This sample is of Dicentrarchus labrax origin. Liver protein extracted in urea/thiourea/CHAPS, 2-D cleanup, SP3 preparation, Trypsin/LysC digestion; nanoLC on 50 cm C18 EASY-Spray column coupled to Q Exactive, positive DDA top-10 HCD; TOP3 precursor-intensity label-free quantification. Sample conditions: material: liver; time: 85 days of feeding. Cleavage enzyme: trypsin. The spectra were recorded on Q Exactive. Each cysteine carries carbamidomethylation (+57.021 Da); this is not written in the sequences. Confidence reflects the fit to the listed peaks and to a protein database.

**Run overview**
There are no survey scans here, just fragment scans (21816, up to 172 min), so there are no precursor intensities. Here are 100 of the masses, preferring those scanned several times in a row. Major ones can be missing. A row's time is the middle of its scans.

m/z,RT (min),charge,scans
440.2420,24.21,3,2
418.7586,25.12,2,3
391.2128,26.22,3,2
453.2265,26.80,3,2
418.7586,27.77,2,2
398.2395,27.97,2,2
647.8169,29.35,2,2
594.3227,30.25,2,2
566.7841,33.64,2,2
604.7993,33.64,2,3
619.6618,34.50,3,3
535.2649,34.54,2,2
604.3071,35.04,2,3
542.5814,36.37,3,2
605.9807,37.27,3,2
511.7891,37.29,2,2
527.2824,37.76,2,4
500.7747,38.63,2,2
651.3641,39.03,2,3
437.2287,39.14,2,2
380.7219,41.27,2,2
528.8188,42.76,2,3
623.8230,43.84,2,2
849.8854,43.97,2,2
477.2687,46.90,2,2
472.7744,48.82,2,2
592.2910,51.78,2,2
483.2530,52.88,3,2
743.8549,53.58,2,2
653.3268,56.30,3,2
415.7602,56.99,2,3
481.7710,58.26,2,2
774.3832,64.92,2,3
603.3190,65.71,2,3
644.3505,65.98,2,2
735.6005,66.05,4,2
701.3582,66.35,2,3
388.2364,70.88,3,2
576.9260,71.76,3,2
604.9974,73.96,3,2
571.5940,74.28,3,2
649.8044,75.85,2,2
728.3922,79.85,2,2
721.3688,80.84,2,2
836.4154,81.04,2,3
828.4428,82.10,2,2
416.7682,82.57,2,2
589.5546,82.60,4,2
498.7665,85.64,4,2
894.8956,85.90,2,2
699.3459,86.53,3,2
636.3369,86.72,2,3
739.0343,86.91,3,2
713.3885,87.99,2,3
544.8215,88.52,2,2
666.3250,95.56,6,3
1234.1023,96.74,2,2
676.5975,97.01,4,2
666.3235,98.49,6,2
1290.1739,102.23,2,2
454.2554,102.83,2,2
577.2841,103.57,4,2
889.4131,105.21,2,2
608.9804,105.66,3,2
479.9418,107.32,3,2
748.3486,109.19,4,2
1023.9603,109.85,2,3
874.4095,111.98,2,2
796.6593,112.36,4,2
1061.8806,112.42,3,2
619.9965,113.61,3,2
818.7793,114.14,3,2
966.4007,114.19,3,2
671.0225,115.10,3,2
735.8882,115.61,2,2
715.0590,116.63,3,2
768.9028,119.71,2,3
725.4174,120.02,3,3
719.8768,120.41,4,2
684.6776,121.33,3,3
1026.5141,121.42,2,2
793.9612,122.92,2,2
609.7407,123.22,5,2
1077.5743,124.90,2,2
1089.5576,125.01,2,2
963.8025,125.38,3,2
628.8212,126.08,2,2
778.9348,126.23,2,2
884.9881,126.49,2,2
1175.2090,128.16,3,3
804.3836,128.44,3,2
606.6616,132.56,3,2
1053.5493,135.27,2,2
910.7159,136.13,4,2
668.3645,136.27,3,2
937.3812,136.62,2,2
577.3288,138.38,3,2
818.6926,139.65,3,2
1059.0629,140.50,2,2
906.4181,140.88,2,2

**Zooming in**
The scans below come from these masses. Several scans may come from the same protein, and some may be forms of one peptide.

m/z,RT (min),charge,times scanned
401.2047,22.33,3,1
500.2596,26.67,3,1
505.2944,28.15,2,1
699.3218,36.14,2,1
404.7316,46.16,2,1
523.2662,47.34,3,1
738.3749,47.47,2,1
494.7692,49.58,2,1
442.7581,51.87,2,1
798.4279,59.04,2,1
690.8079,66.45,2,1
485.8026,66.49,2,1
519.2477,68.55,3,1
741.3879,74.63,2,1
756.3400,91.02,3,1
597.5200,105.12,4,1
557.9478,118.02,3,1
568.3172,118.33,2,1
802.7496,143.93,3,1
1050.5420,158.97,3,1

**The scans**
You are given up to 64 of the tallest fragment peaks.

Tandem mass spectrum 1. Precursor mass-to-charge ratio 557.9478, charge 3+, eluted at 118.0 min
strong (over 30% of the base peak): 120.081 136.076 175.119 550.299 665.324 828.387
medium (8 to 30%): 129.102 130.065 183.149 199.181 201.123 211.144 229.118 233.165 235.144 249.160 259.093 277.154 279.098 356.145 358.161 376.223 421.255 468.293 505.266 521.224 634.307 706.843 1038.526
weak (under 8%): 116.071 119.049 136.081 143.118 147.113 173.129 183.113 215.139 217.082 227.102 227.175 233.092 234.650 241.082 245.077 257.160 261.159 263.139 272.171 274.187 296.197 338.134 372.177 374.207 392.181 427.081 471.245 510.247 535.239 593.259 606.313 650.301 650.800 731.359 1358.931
Top hit: IYVEEPIYDEFVR, probability 99%
From: Aldehyde dehydrogenase 1 family, member A2 (A0A8C4GT73)
Peak annotations: 120.08 is imm. F, 136.08 is imm. Y, 175.12 is y1, 183.15 is internal-PI-CO, 201.12 is internal-VE-CO, 211.14 is internal-PI, 217.08 is internal-DE-CO, 227.10 is internal-EP, 229.12 is internal-VE, 235.14 is internal-YV-CO, 241.08 is internal-EE-H2O, 245.08 is internal-DE, 249.16 is a2, 257.16 is y2-NH3, 259.09 is internal-EE, 263.14 is internal-YV, 274.19 is y2, 277.15 is b2, 279.10 is internal-YD, 338.13 is internal-EEP-H2O, 356.15 is internal-EEP, 358.16 is internal-VEE, 374.21 is internal-PIY, 376.22 is b3, 392.18 is internal-YVE, 421.26 is y3, 505.27 is b4, 521.22 is internal-YVEE, 550.30 is y4, 606.31 is a5, 634.31 is b5, 665.32 is y5, 731.36 is b6, 828.39 is y6, 1038.53 is y8

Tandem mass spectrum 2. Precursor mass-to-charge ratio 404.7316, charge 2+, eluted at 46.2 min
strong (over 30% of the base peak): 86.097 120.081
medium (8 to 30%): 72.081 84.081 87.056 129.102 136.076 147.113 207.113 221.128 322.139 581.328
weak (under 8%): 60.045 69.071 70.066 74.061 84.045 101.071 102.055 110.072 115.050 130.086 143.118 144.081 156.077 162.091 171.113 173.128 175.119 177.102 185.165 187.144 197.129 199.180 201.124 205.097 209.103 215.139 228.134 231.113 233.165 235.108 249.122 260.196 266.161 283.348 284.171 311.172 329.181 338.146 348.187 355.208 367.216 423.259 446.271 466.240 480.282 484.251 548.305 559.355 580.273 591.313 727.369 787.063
Top hit: GGLTGYIK, probability 99%
From: Signal recognition particle subunit SRP68 (srp68, A0A8C4HVI8)
Peak annotations: 74.06 is imm. T, 84.08 is imm. K-NH3, 86.10 is imm. L/I, 87.06 is a2, 115.05 is b2, 129.10 is y1-H2O, 130.09 is y1-NH3, 136.08 is imm. Y, 143.12 is internal-GL-CO, 147.11 is y1, 171.11 is internal-GL, 187.14 is internal-LT-CO, 197.13 is internal-LT-H2O, 215.14 is internal-LT, 228.13 is b3, 260.20 is y2, 311.17 is b4-H2O, 322.14 is internal-TGY, 329.18 is b4, 367.22 is y7-H2O++, 423.26 is y3, 480.28 is y4, 581.33 is y5

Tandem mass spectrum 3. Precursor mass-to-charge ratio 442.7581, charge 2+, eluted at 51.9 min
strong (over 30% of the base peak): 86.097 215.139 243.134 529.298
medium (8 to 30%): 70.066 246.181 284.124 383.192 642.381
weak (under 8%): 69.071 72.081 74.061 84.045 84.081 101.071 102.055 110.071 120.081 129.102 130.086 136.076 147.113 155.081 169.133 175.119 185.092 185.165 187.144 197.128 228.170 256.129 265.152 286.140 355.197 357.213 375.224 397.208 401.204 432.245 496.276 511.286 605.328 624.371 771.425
Top hit: IEIPGEVK, probability 99%
From: Aldehyde dehydrogenase 1 family, member A2 (A0A8C4GT73)
Peak annotations: 70.07 is imm. P, 72.08 is imm. V, 84.05 is imm. E-H2O, 84.08 is imm. K-NH3, 86.10 is imm. L/I, 102.06 is imm. E, 129.10 is y1-H2O, 130.09 is y1-NH3, 147.11 is y1, 155.08 is internal-PG, 215.14 is a2, 228.17 is y2-H2O, 243.13 is b2, 246.18 is y2, 265.15 is y5++, 284.12 is internal-PGE, 286.14 is internal-GEV, 357.21 is y3-H2O, 375.22 is y3, 383.19 is internal-PGEV, 397.21 is internal-EIPG, 432.25 is y4, 511.29 is y5-H2O, 529.30 is y5, 624.37 is y6-H2O, 642.38 is y6, 771.43 is y7

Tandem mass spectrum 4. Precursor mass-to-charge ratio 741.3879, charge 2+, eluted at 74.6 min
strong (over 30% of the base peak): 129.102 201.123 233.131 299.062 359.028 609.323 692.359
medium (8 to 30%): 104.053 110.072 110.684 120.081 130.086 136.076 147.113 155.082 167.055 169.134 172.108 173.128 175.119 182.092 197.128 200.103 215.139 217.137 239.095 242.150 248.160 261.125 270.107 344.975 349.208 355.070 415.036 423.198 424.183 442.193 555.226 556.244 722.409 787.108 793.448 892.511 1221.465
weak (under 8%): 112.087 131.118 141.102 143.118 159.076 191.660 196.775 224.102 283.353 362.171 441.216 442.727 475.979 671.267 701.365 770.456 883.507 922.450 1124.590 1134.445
Top hit: QASATMVALPYTTK, probability 99%
From: Complement component c3-1 (C3, F8R8R0)
Peak annotations: 104.05 is imm. M, 129.10 is y1-H2O, 130.09 is y1-NH3, 136.08 is imm. Y, 147.11 is y1, 172.11 is a2, 182.09 is b2-H2O, 200.10 is b2, 248.16 is y2, 270.11 is b3-NH3, 349.21 is y3, 362.17 is internal-PYT, 441.22 is b5-H2O, 442.19 is b5-NH3, 609.32 is y5, 722.41 is y6, 793.45 is y7, 892.51 is y8, 1124.59 is y10
Likely co-fragmented peptide: M[+15.9949]ISSDNFDDYMK [z=2] - 261.13 is b2, 556.24 is y4, 671.27 is y5, 1134.45 is y9, 1221.47 is y10

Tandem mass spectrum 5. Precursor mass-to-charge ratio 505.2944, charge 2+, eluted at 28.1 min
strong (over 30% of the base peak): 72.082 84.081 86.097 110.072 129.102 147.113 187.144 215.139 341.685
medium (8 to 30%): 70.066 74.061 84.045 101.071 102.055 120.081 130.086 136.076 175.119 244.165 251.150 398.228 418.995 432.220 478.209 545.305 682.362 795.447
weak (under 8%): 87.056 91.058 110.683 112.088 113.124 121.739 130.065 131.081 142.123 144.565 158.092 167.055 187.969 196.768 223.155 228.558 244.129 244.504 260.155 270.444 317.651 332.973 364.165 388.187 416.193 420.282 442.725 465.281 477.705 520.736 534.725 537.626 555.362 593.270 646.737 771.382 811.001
Top hit: TILHIQER, probability 50%; TLLHIQER, probability 50%
Leucine and isoleucine cannot be told apart here.
From: Galactokinase (galk1, A0A8P4G563)
Peak annotations (top candidate): 74.06 is a1, 84.05 is imm. E-H2O, 86.10 is imm. L/I, 101.07 is imm. Q, 102.06 is imm. E, 110.07 is imm. H, 112.09 is imm. R-NH3, 158.09 is y1-NH3, 175.12 is y1, 187.14 is a2, 215.14 is b2, 223.16 is internal-LH-CO, 251.15 is internal-LH, 341.69 is y5++, 398.23 is y6++, 432.22 is y3, 465.28 is b4, 545.31 is y4, 682.36 is y5, 795.45 is y6

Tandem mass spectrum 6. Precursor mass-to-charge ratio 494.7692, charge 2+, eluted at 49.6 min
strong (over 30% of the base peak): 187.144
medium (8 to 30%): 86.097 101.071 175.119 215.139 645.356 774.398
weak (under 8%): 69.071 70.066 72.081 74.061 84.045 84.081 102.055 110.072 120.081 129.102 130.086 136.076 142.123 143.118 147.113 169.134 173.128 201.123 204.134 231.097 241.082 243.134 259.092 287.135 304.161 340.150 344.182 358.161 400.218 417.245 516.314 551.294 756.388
Top hit: TIEEVIER, probability 99%
From: Aldehyde dehydrogenase 1 family, member A2 (A0A8C4GT73)
Peak annotations: 72.08 is imm. V, 74.06 is a1, 84.05 is imm. E-H2O, 86.10 is imm. L/I, 102.06 is imm. E, 175.12 is y1, 187.14 is a2, 215.14 is b2, 231.10 is internal-EE-CO, 241.08 is internal-EE-H2O, 243.13 is internal-IE, 259.09 is internal-EE, 287.14 is y2-NH3, 304.16 is y2, 340.15 is internal-EEV-H2O, 344.18 is b3, 358.16 is internal-EEV, 400.22 is y3-NH3, 417.25 is y3, 516.31 is y4, 645.36 is y5, 756.39 is y6-H2O, 774.40 is y6

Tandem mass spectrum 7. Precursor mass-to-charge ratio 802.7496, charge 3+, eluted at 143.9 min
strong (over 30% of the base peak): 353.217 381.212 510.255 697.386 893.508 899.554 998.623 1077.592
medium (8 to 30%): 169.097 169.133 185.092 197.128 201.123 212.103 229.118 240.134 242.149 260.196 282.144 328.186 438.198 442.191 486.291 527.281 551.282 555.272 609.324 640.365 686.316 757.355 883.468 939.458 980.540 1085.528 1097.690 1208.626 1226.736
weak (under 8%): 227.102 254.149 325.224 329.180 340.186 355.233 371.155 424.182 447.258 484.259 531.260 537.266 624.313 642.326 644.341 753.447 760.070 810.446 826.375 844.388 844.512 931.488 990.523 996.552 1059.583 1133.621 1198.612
Top hit: SDPAALMASLQLMPSPVPNPEIK, probability 99%
From: Aldehyde dehydrogenase 1 family, member A2 (A0A8C4GT73)
Peak annotations: 169.10 is internal-PA, 169.13 is internal-PV-CO, 185.09 is internal-PS, 197.13 is internal-PV, 201.12 is internal-SL, 212.10 is internal-PN, 227.10 is internal-PE, 240.13 is internal-PAA, 242.15 is internal-LQ, 260.20 is y2, 282.14 is internal-PSP, 329.18 is internal-SLQ, 340.19 is internal-PEI, 353.22 is internal-PAAL, 355.23 is internal-LQL, 371.16 is b4, 381.21 is internal-PSPV, 424.18 is b5-H2O, 438.20 is internal-PNPE, 442.19 is b5, 447.26 is y8++, 484.26 is internal-PAALM, 486.29 is y4, 527.28 is a6, 537.27 is b6-H2O, 551.28 is internal-PNPEI, 555.27 is b6, 686.32 is b7, 697.39 is y6, 757.36 is b8, 826.38 is b9-H2O, 844.39 is b9, 893.51 is y8, 939.46 is b10-H2O, 980.54 is y9, 1059.58 is y10-H2O, 1077.59 is y10, 1085.53 is b11, 1198.61 is b12, 1208.63 is y11

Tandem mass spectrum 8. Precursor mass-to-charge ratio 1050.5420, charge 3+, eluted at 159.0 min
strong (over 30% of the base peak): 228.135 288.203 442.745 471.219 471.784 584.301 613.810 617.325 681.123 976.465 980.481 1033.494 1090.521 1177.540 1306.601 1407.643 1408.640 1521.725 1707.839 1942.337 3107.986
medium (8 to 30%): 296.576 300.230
Top hit: NIQDLVGSSIFVAVSVLTESGGEMVEAELR, probability 90%
From: Complement component c3-1 (C3, F8R8R0)
Peak annotations: 228.14 is b2, 288.20 is y2, 471.22 is b4, 584.30 is b5, 617.33 is y5, 976.47 is y8, 1033.49 is y9, 1090.52 is y10, 1177.54 is y11, 1306.60 is y12, 1407.64 is y13, 1408.64 is y13 iso1

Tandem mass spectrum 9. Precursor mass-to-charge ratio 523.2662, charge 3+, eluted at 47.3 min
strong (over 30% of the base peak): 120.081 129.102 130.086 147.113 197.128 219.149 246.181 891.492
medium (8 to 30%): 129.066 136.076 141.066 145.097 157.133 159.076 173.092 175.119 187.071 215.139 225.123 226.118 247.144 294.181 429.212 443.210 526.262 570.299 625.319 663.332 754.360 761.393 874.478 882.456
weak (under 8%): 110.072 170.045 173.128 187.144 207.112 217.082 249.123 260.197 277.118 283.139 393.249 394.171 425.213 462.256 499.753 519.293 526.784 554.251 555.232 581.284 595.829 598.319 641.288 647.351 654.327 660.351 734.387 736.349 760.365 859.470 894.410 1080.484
Top hit: ELGESGLKEYSEVK, probability 99%
From: Aldehyde dehydrogenase 1 family, member A2 (A0A8C4GT73)
Peak annotations: 129.10 is y1-H2O, 130.09 is y1-NH3, 136.08 is imm. Y, 147.11 is y1, 215.14 is a2, 225.12 is b2-H2O, 246.18 is y2, 462.26 is y4, 526.78 is y9++, 570.30 is y10++, 625.32 is y5, 654.33 is y12-H2O++, 663.33 is y12++, 736.35 is y6-H2O, 754.36 is y6, 882.46 is y7

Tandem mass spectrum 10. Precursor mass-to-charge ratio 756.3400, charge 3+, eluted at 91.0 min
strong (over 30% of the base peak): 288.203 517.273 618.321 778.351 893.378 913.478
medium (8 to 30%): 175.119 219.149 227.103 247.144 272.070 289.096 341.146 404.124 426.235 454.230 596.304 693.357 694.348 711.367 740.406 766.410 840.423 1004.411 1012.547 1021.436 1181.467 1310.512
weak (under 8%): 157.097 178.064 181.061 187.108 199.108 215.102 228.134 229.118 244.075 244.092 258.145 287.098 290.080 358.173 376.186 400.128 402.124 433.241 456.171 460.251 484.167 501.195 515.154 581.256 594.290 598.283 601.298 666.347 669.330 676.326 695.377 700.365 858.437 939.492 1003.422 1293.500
Top hit: VGTPENIFVECQDCTGGDIR, probability 99%
From: Complement component c3-1 (C3, F8R8R0)
Peak annotations: 157.10 is b2, 175.12 is y1, 199.11 is internal-TP, 219.15 is internal-FV-CO, 227.10 is internal-PE, 228.13 is internal-NI, 229.12 is internal-VE, 244.09 is internal-EN, 247.14 is internal-FV, 258.15 is b3, 272.07 is internal-EC-H2O, 288.20 is y2, 289.10 is internal-CQ, 290.08 is internal-EC, 341.15 is internal-PEN, 376.19 is internal-FVE, 404.12 is internal-CQD, 454.23 is internal-PENI, 460.25 is y4, 517.27 is y5, 581.26 is b6-NH3, 598.28 is b6, 601.30 is y6-NH3, 618.32 is y6, 693.36 is b7-H2O, 700.37 is internal-PENIFV, 711.37 is b7, 778.35 is y7, 840.42 is b8-H2O, 858.44 is b8, 893.38 is y8, 939.49 is b9-H2O, 1003.42 is y9-H2O, 1004.41 is y9-NH3, 1021.44 is y9, 1181.47 is y10, 1310.51 is y11

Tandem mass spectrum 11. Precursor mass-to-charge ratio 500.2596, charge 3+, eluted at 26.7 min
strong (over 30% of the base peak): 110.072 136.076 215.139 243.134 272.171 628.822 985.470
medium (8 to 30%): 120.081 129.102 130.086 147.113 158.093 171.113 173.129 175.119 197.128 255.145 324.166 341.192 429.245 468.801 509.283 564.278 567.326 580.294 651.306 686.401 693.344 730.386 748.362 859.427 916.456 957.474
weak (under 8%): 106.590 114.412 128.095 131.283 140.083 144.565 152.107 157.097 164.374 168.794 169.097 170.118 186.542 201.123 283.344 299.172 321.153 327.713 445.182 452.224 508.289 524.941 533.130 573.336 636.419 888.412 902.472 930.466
Top hit: LEPSRPAPSYEPR, probability 99%
From: Complement component c3-1 (C3, F8R8R0)
Peak annotations: 136.08 is imm. Y, 158.09 is y1-NH3, 169.10 is internal-PA, 175.12 is y1, 215.14 is a2, 243.13 is b2, 255.15 is y2-NH3, 272.17 is y2, 341.19 is internal-PSR, 509.28 is internal-PSRPA, 564.28 is y4, 580.29 is y10++, 628.82 is y11++, 651.31 is y5, 693.34 is y12++, 748.36 is y6, 916.46 is y8

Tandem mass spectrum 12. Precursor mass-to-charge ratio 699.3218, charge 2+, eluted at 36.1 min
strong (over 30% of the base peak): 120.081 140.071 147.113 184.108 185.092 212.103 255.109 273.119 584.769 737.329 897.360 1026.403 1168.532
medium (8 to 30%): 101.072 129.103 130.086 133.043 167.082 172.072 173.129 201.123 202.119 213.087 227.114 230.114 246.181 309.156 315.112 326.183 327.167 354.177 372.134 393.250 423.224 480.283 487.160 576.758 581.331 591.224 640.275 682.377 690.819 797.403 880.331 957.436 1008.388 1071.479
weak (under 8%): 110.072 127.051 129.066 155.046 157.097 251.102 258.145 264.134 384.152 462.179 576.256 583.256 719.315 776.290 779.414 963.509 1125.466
Top hit: QTPNCDTTSFVK, probability 99%
From: Complement component c3-1 (C3, F8R8R0)
Peak annotations: 101.07 is a1, 120.08 is imm. F, 129.10 is y1-H2O, 130.09 is y1-NH3, 133.04 is imm. C(cam), 147.11 is y1, 202.12 is a2, 212.10 is b2-H2O, 213.09 is b2-NH3, 230.11 is b2, 246.18 is y2, 309.16 is b3-H2O, 327.17 is b3, 372.13 is internal-PNC, 393.25 is y3, 480.28 is y4, 487.16 is internal-PNCD, 576.26 is y10-NH3++, 576.76 is y10-NH3++ iso1, 581.33 is y5, 584.77 is y10++, 682.38 is y6, 797.40 is y7, 957.44 is y8, 1071.48 is y9, 1168.53 is y10

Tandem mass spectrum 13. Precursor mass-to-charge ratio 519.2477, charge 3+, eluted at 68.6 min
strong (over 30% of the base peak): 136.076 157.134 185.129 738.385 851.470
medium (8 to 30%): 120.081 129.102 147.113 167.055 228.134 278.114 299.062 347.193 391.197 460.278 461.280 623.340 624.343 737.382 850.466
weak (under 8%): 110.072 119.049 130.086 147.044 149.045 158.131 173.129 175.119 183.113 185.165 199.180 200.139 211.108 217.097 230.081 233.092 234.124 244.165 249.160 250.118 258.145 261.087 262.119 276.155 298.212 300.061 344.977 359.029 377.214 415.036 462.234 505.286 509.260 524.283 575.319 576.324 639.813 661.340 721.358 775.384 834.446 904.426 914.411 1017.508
Top hit: YNFNIENHFTTR, probability 99%
From: Complement component c3-1 (C3, F8R8R0)
Peak annotations: 110.07 is imm. H, 120.08 is imm. F, 136.08 is imm. Y, 175.12 is y1, 250.12 is a2, 261.09 is b2-NH3, 278.11 is b2, 377.21 is y3, 509.26 is y8++, 524.28 is y4, 639.81 is y10++, 661.34 is y5, 775.38 is y6, 904.43 is y7, 1017.51 is y8
Likely co-fragmented peptide: AILNYIAEK [z=2] - 147.11 is y1, 185.13 is b2, 276.16 is y2, 298.21 is b3, 347.19 is y3, 460.28 is y4, 575.32 is b5, 623.34 is y5, 737.38 is y6, 850.47 is y7

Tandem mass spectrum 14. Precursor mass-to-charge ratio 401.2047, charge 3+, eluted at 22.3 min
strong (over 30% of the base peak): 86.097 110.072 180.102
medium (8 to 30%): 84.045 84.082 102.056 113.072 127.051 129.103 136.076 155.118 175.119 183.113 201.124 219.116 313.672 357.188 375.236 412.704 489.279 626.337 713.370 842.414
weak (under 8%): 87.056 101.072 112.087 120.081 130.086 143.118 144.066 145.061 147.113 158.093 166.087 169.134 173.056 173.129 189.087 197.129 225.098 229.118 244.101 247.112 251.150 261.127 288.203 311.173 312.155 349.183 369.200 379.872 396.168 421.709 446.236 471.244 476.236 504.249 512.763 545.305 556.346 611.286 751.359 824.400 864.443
Top hit: LM[+15.9949]VESHNSLR, probability 99%
From: Galactokinase (galk1, A0A8P4G563)
Peak annotations: 84.05 is imm. E-H2O, 86.10 is imm. L/I, 87.06 is imm. N, 102.06 is imm. E, 110.07 is imm. H, 112.09 is imm. R-NH3, 158.09 is y1-NH3, 173.13 is internal-SL-CO, 175.12 is y1, 183.11 is internal-SL-H2O, 197.13 is b2-CH4SO, 201.12 is internal-SL, 219.12 is internal-M[+15.9949]V-CO, 225.10 is internal-SH, 229.12 is internal-VE, 247.11 is internal-M[+15.9949]V, 261.13 is b2, 288.20 is y2, 313.67 is y5++, 357.19 is y6++, 375.24 is y3, 379.87 is parent-CH4SO+++, 412.70 is y7-H2O++, 421.71 is y7++, 471.24 is y8++, 489.28 is y4, 626.34 is y5, 713.37 is y6, 824.40 is y7-H2O, 842.41 is y7

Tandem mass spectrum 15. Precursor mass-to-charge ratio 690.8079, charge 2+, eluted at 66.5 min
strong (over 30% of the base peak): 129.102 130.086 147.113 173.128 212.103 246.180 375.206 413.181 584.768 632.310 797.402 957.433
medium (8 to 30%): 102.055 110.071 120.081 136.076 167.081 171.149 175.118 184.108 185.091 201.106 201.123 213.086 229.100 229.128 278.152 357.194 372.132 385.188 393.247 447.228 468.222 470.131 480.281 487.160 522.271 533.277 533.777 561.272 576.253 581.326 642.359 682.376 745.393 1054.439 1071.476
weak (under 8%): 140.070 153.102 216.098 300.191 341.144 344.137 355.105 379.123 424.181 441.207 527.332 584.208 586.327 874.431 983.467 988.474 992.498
Relative to scan 12, the neutral mass is about 17.03 Da lighter. Recurring here: scan 12's y3, y4, y5, y6, y7, y8, y9 and y10++. Moved by the same mass: scan 12's b2 to 213.09.
Top hit: [-17.0265]-QTPNCDTTSFVK, probability 99%
From: Complement component c3-1 (C3, F8R8R0)
Peak annotations: 120.08 is imm. F, 129.10 is y1-H2O, 130.09 is y1-NH3, 147.11 is y1, 185.09 is a2, 213.09 is b2, 246.18 is y2, 372.13 is internal-PNC, 393.25 is y3, 424.18 is b4, 480.28 is y4, 487.16 is internal-PNCD, 576.25 is y10-NH3++, 581.33 is y5, 584.21 is b5, 584.77 is y10++, 682.38 is y6, 797.40 is y7, 957.43 is y8, 1054.44 is y9-NH3, 1071.48 is y9
Likely co-fragmented peptide: KVWLDPNETNEIANANSR [z=3] - 175.12 is y1, 447.23 is y4, 527.33 is b4, 561.27 is y5, 632.31 is y6, 642.36 is b5, 745.39 is y7, 874.43 is y8, 988.47 is y9

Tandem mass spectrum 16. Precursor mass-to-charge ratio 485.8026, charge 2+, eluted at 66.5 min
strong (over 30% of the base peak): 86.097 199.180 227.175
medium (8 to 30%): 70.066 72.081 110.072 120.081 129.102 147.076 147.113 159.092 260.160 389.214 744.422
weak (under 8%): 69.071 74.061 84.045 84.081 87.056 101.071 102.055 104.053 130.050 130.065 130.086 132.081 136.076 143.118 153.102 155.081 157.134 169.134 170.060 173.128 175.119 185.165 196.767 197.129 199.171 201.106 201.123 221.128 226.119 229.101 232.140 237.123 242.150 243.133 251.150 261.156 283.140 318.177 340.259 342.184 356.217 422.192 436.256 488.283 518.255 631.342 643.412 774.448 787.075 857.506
Top hit: ILLLEAGNK, probability 99%
From: Ubiquinone biosynthesis monooxygenase COQ6, mitochondrial (COQ6, A0A8C4F4T4)
Peak annotations: 84.05 is imm. E-H2O, 84.08 is imm. K-NH3, 86.10 is imm. L/I, 87.06 is imm. N, 102.06 is imm. E, 129.10 is y1-H2O, 130.09 is y1-NH3, 147.11 is y1, 199.18 is a2, 227.18 is b2, 243.13 is internal-LE, 261.16 is y2, 318.18 is y3, 340.26 is b3, 356.22 is internal-LLE, 389.21 is y4, 518.26 is y5, 631.34 is y6, 744.42 is y7, 857.51 is y8

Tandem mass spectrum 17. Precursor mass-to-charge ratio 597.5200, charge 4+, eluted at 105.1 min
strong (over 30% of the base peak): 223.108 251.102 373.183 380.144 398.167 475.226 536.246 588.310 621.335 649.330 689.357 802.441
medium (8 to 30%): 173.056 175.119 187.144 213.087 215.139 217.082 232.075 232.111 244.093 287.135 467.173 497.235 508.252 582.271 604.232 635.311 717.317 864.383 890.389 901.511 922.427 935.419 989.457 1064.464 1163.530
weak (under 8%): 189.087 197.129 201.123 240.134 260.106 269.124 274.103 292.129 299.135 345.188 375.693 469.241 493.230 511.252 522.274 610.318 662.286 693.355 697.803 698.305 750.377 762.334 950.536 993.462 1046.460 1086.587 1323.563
Top hit: RSEYITDGAACVEAFLHCCK, probability 99%
From: Complement component c3-1 (C3, F8R8R0)
Peak annotations: 244.09 is internal-DGA, 274.10 is internal-TDG, 345.19 is a3, 373.18 is b3, 375.69 is b6++, 380.14 is internal-SEY, 467.17 is y3, 493.23 is internal-SEYI, 497.24 is b9++, 508.25 is a4, 536.25 is b4, 582.27 is y9++, 604.23 is y4, 621.34 is a5, 649.33 is b5, 662.29 is y10++, 697.80 is y11++, 698.31 is y11++ iso1, 717.32 is y5, 750.38 is b6, 864.38 is y6, 922.43 is b8, 935.42 is y7, 993.46 is b9, 1046.46 is y8-H2O, 1064.46 is y8, 1163.53 is y9, 1323.56 is y10

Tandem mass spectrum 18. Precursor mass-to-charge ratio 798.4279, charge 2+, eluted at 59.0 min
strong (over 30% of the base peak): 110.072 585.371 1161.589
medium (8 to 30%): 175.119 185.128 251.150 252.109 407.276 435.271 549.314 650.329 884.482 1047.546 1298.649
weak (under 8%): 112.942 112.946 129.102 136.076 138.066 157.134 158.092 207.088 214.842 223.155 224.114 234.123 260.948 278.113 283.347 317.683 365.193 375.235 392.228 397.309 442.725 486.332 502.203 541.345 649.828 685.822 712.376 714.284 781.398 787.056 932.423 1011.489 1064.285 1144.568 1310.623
Top hit: AILHNYSPDPITVR, probability 99%
From: Complement component c3-1 (C3, F8R8R0)
Peak annotations: 110.07 is imm. H, 136.08 is imm. Y, 157.13 is a2, 158.09 is y1-NH3, 175.12 is y1, 185.13 is b2, 223.16 is internal-LH-CO, 224.11 is internal-HN-CO, 251.15 is internal-LH, 252.11 is internal-HN, 278.11 is internal-NY, 365.19 is internal-LHN, 375.24 is y3, 407.28 is a4, 435.27 is b4, 502.20 is internal-HNYS, 549.31 is b5, 585.37 is y5, 649.83 is y11++, 650.33 is y11++ iso1, 712.38 is b6, 781.40 is b7-H2O, 884.48 is y8, 1011.49 is b9, 1047.55 is y9, 1144.57 is y10-NH3, 1161.59 is y10, 1298.65 is y11

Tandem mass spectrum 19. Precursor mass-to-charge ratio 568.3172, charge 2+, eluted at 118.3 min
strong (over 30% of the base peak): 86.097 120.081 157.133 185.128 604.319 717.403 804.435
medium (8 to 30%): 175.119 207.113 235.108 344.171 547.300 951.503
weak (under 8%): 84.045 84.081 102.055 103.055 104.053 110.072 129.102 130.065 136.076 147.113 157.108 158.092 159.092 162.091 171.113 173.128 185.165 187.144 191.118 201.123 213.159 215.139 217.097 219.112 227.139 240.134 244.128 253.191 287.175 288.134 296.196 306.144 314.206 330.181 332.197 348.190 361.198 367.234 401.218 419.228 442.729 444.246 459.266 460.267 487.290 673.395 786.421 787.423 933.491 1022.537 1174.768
Top hit: LAFSLGSVWR, probability 99%
From: Aldehyde dehydrogenase 1 family, member A2 (A0A8C4GT73)
Peak annotations: 86.10 is imm. L/I, 120.08 is imm. F, 157.11 is y1-H2O, 157.13 is a2, 158.09 is y1-NH3, 159.09 is imm. W, 171.11 is internal-LG, 173.13 is internal-SL-CO, 175.12 is y1, 185.13 is b2, 191.12 is internal-AF-CO, 201.12 is internal-SL, 207.11 is internal-FS-CO, 217.10 is internal-FS-H2O, 219.11 is internal-AF, 235.11 is internal-FS, 244.13 is internal-GSV, 288.13 is internal-AFS-H2O, 306.14 is internal-AFS, 330.18 is internal-FSL-H2O, 332.20 is b3, 344.17 is y2-NH3, 348.19 is internal-FSL, 361.20 is y2, 401.22 is b4-H2O, 419.23 is b4, 460.27 is y3, 547.30 is y4, 604.32 is y5, 717.40 is y6, 786.42 is y7-H2O, 804.44 is y7, 933.49 is y8-H2O, 951.50 is y8, 1022.54 is y9

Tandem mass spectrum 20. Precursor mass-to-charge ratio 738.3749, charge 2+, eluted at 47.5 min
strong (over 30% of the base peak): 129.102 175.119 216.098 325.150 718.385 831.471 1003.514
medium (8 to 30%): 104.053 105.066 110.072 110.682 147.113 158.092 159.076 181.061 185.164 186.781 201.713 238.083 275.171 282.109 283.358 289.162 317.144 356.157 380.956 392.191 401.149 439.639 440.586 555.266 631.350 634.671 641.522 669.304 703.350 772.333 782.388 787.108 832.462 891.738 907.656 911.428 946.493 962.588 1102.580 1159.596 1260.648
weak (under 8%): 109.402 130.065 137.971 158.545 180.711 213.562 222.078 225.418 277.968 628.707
Top hit: SQTGVGDLSTQNIR, probability 99%
From: Exocyst complex component Sec8 (exoc4, A0A8C4I468)
Peak annotations: 158.09 is y1-NH3, 159.08 is internal-TG, 175.12 is y1, 216.10 is b2, 317.14 is b3, 356.16 is b4-H2O, 631.35 is y5, 718.39 is y6, 831.47 is y7, 946.49 is y8, 1003.51 is y9, 1102.58 is y10, 1159.60 is y11, 1260.65 is y12

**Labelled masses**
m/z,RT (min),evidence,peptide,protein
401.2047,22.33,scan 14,LM[+15.9949]VESHNSLR,galk1
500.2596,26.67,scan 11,LEPSRPAPSYEPR,Complement component c3-1 (F8R8R0)
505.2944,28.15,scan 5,TILHIQER (I or L uncertain),galk1
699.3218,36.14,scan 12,QTPNCDTTSFVK,Complement component c3-1 (F8R8R0)
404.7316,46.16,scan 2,GGLTGYIK,srp68
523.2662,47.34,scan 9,ELGESGLKEYSEVK,"Aldehyde dehydrogenase 1 family, member A2 (A0A8C4GT73)"
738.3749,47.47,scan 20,SQTGVGDLSTQNIR,exoc4
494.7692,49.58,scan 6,TIEEVIER,"Aldehyde dehydrogenase 1 family, member A2 (A0A8C4GT73)"
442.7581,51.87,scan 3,IEIPGEVK,"Aldehyde dehydrogenase 1 family, member A2 (A0A8C4GT73)"
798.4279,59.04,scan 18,AILHNYSPDPITVR,Complement component c3-1 (F8R8R0)
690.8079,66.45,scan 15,[-17.0265]-QTPNCDTTSFVK,Complement component c3-1 (F8R8R0)
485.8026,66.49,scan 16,ILLLEAGNK,COQ6
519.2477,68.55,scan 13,YNFNIENHFTTR,Complement component c3-1 (F8R8R0)
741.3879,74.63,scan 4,QASATMVALPYTTK,Complement component c3-1 (F8R8R0)
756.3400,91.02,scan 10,VGTPENIFVECQDCTGGDIR,Complement component c3-1 (F8R8R0)
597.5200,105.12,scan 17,RSEYITDGAACVEAFLHCCK,Complement component c3-1 (F8R8R0)
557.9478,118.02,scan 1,IYVEEPIYDEFVR,"Aldehyde dehydrogenase 1 family, member A2 (A0A8C4GT73)"
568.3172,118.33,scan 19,LAFSLGSVWR,"Aldehyde dehydrogenase 1 family, member A2 (A0A8C4GT73)"
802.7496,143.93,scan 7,SDPAALMASLQLMPSPVPNPEIK,"Aldehyde dehydrogenase 1 family, member A2 (A0A8C4GT73)"
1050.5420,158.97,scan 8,NIQDLVGSSIFVAVSVLTESGGEMVEAELR,Complement component c3-1 (F8R8R0)

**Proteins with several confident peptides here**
- Scans 1, 3, 6, 7, 9 and 19: 6 peptides of Aldehyde dehydrogenase 1 family, member A2 (A0A8C4GT73). These scans cover residues 34-64, 114-123, 354-366, 458-465 and 522-535 of its 546 residues.
- Scans 4, 8, 10, 11, 12, 13, 15, 17 and 18: 8 peptides of Complement component c3-1 (C3, F8R8R0). These scans cover residues 37-56, 319-348, 439-452, 556-568, 700-719, 771-782, 840-853 and 1296-1307 of its 1653 residues.
- Scans 5 and 14: 2 peptides of Galactokinase (galk1, A0A8P4G563). These scans cover residues 306-315 and 364-371 of its 393 residues.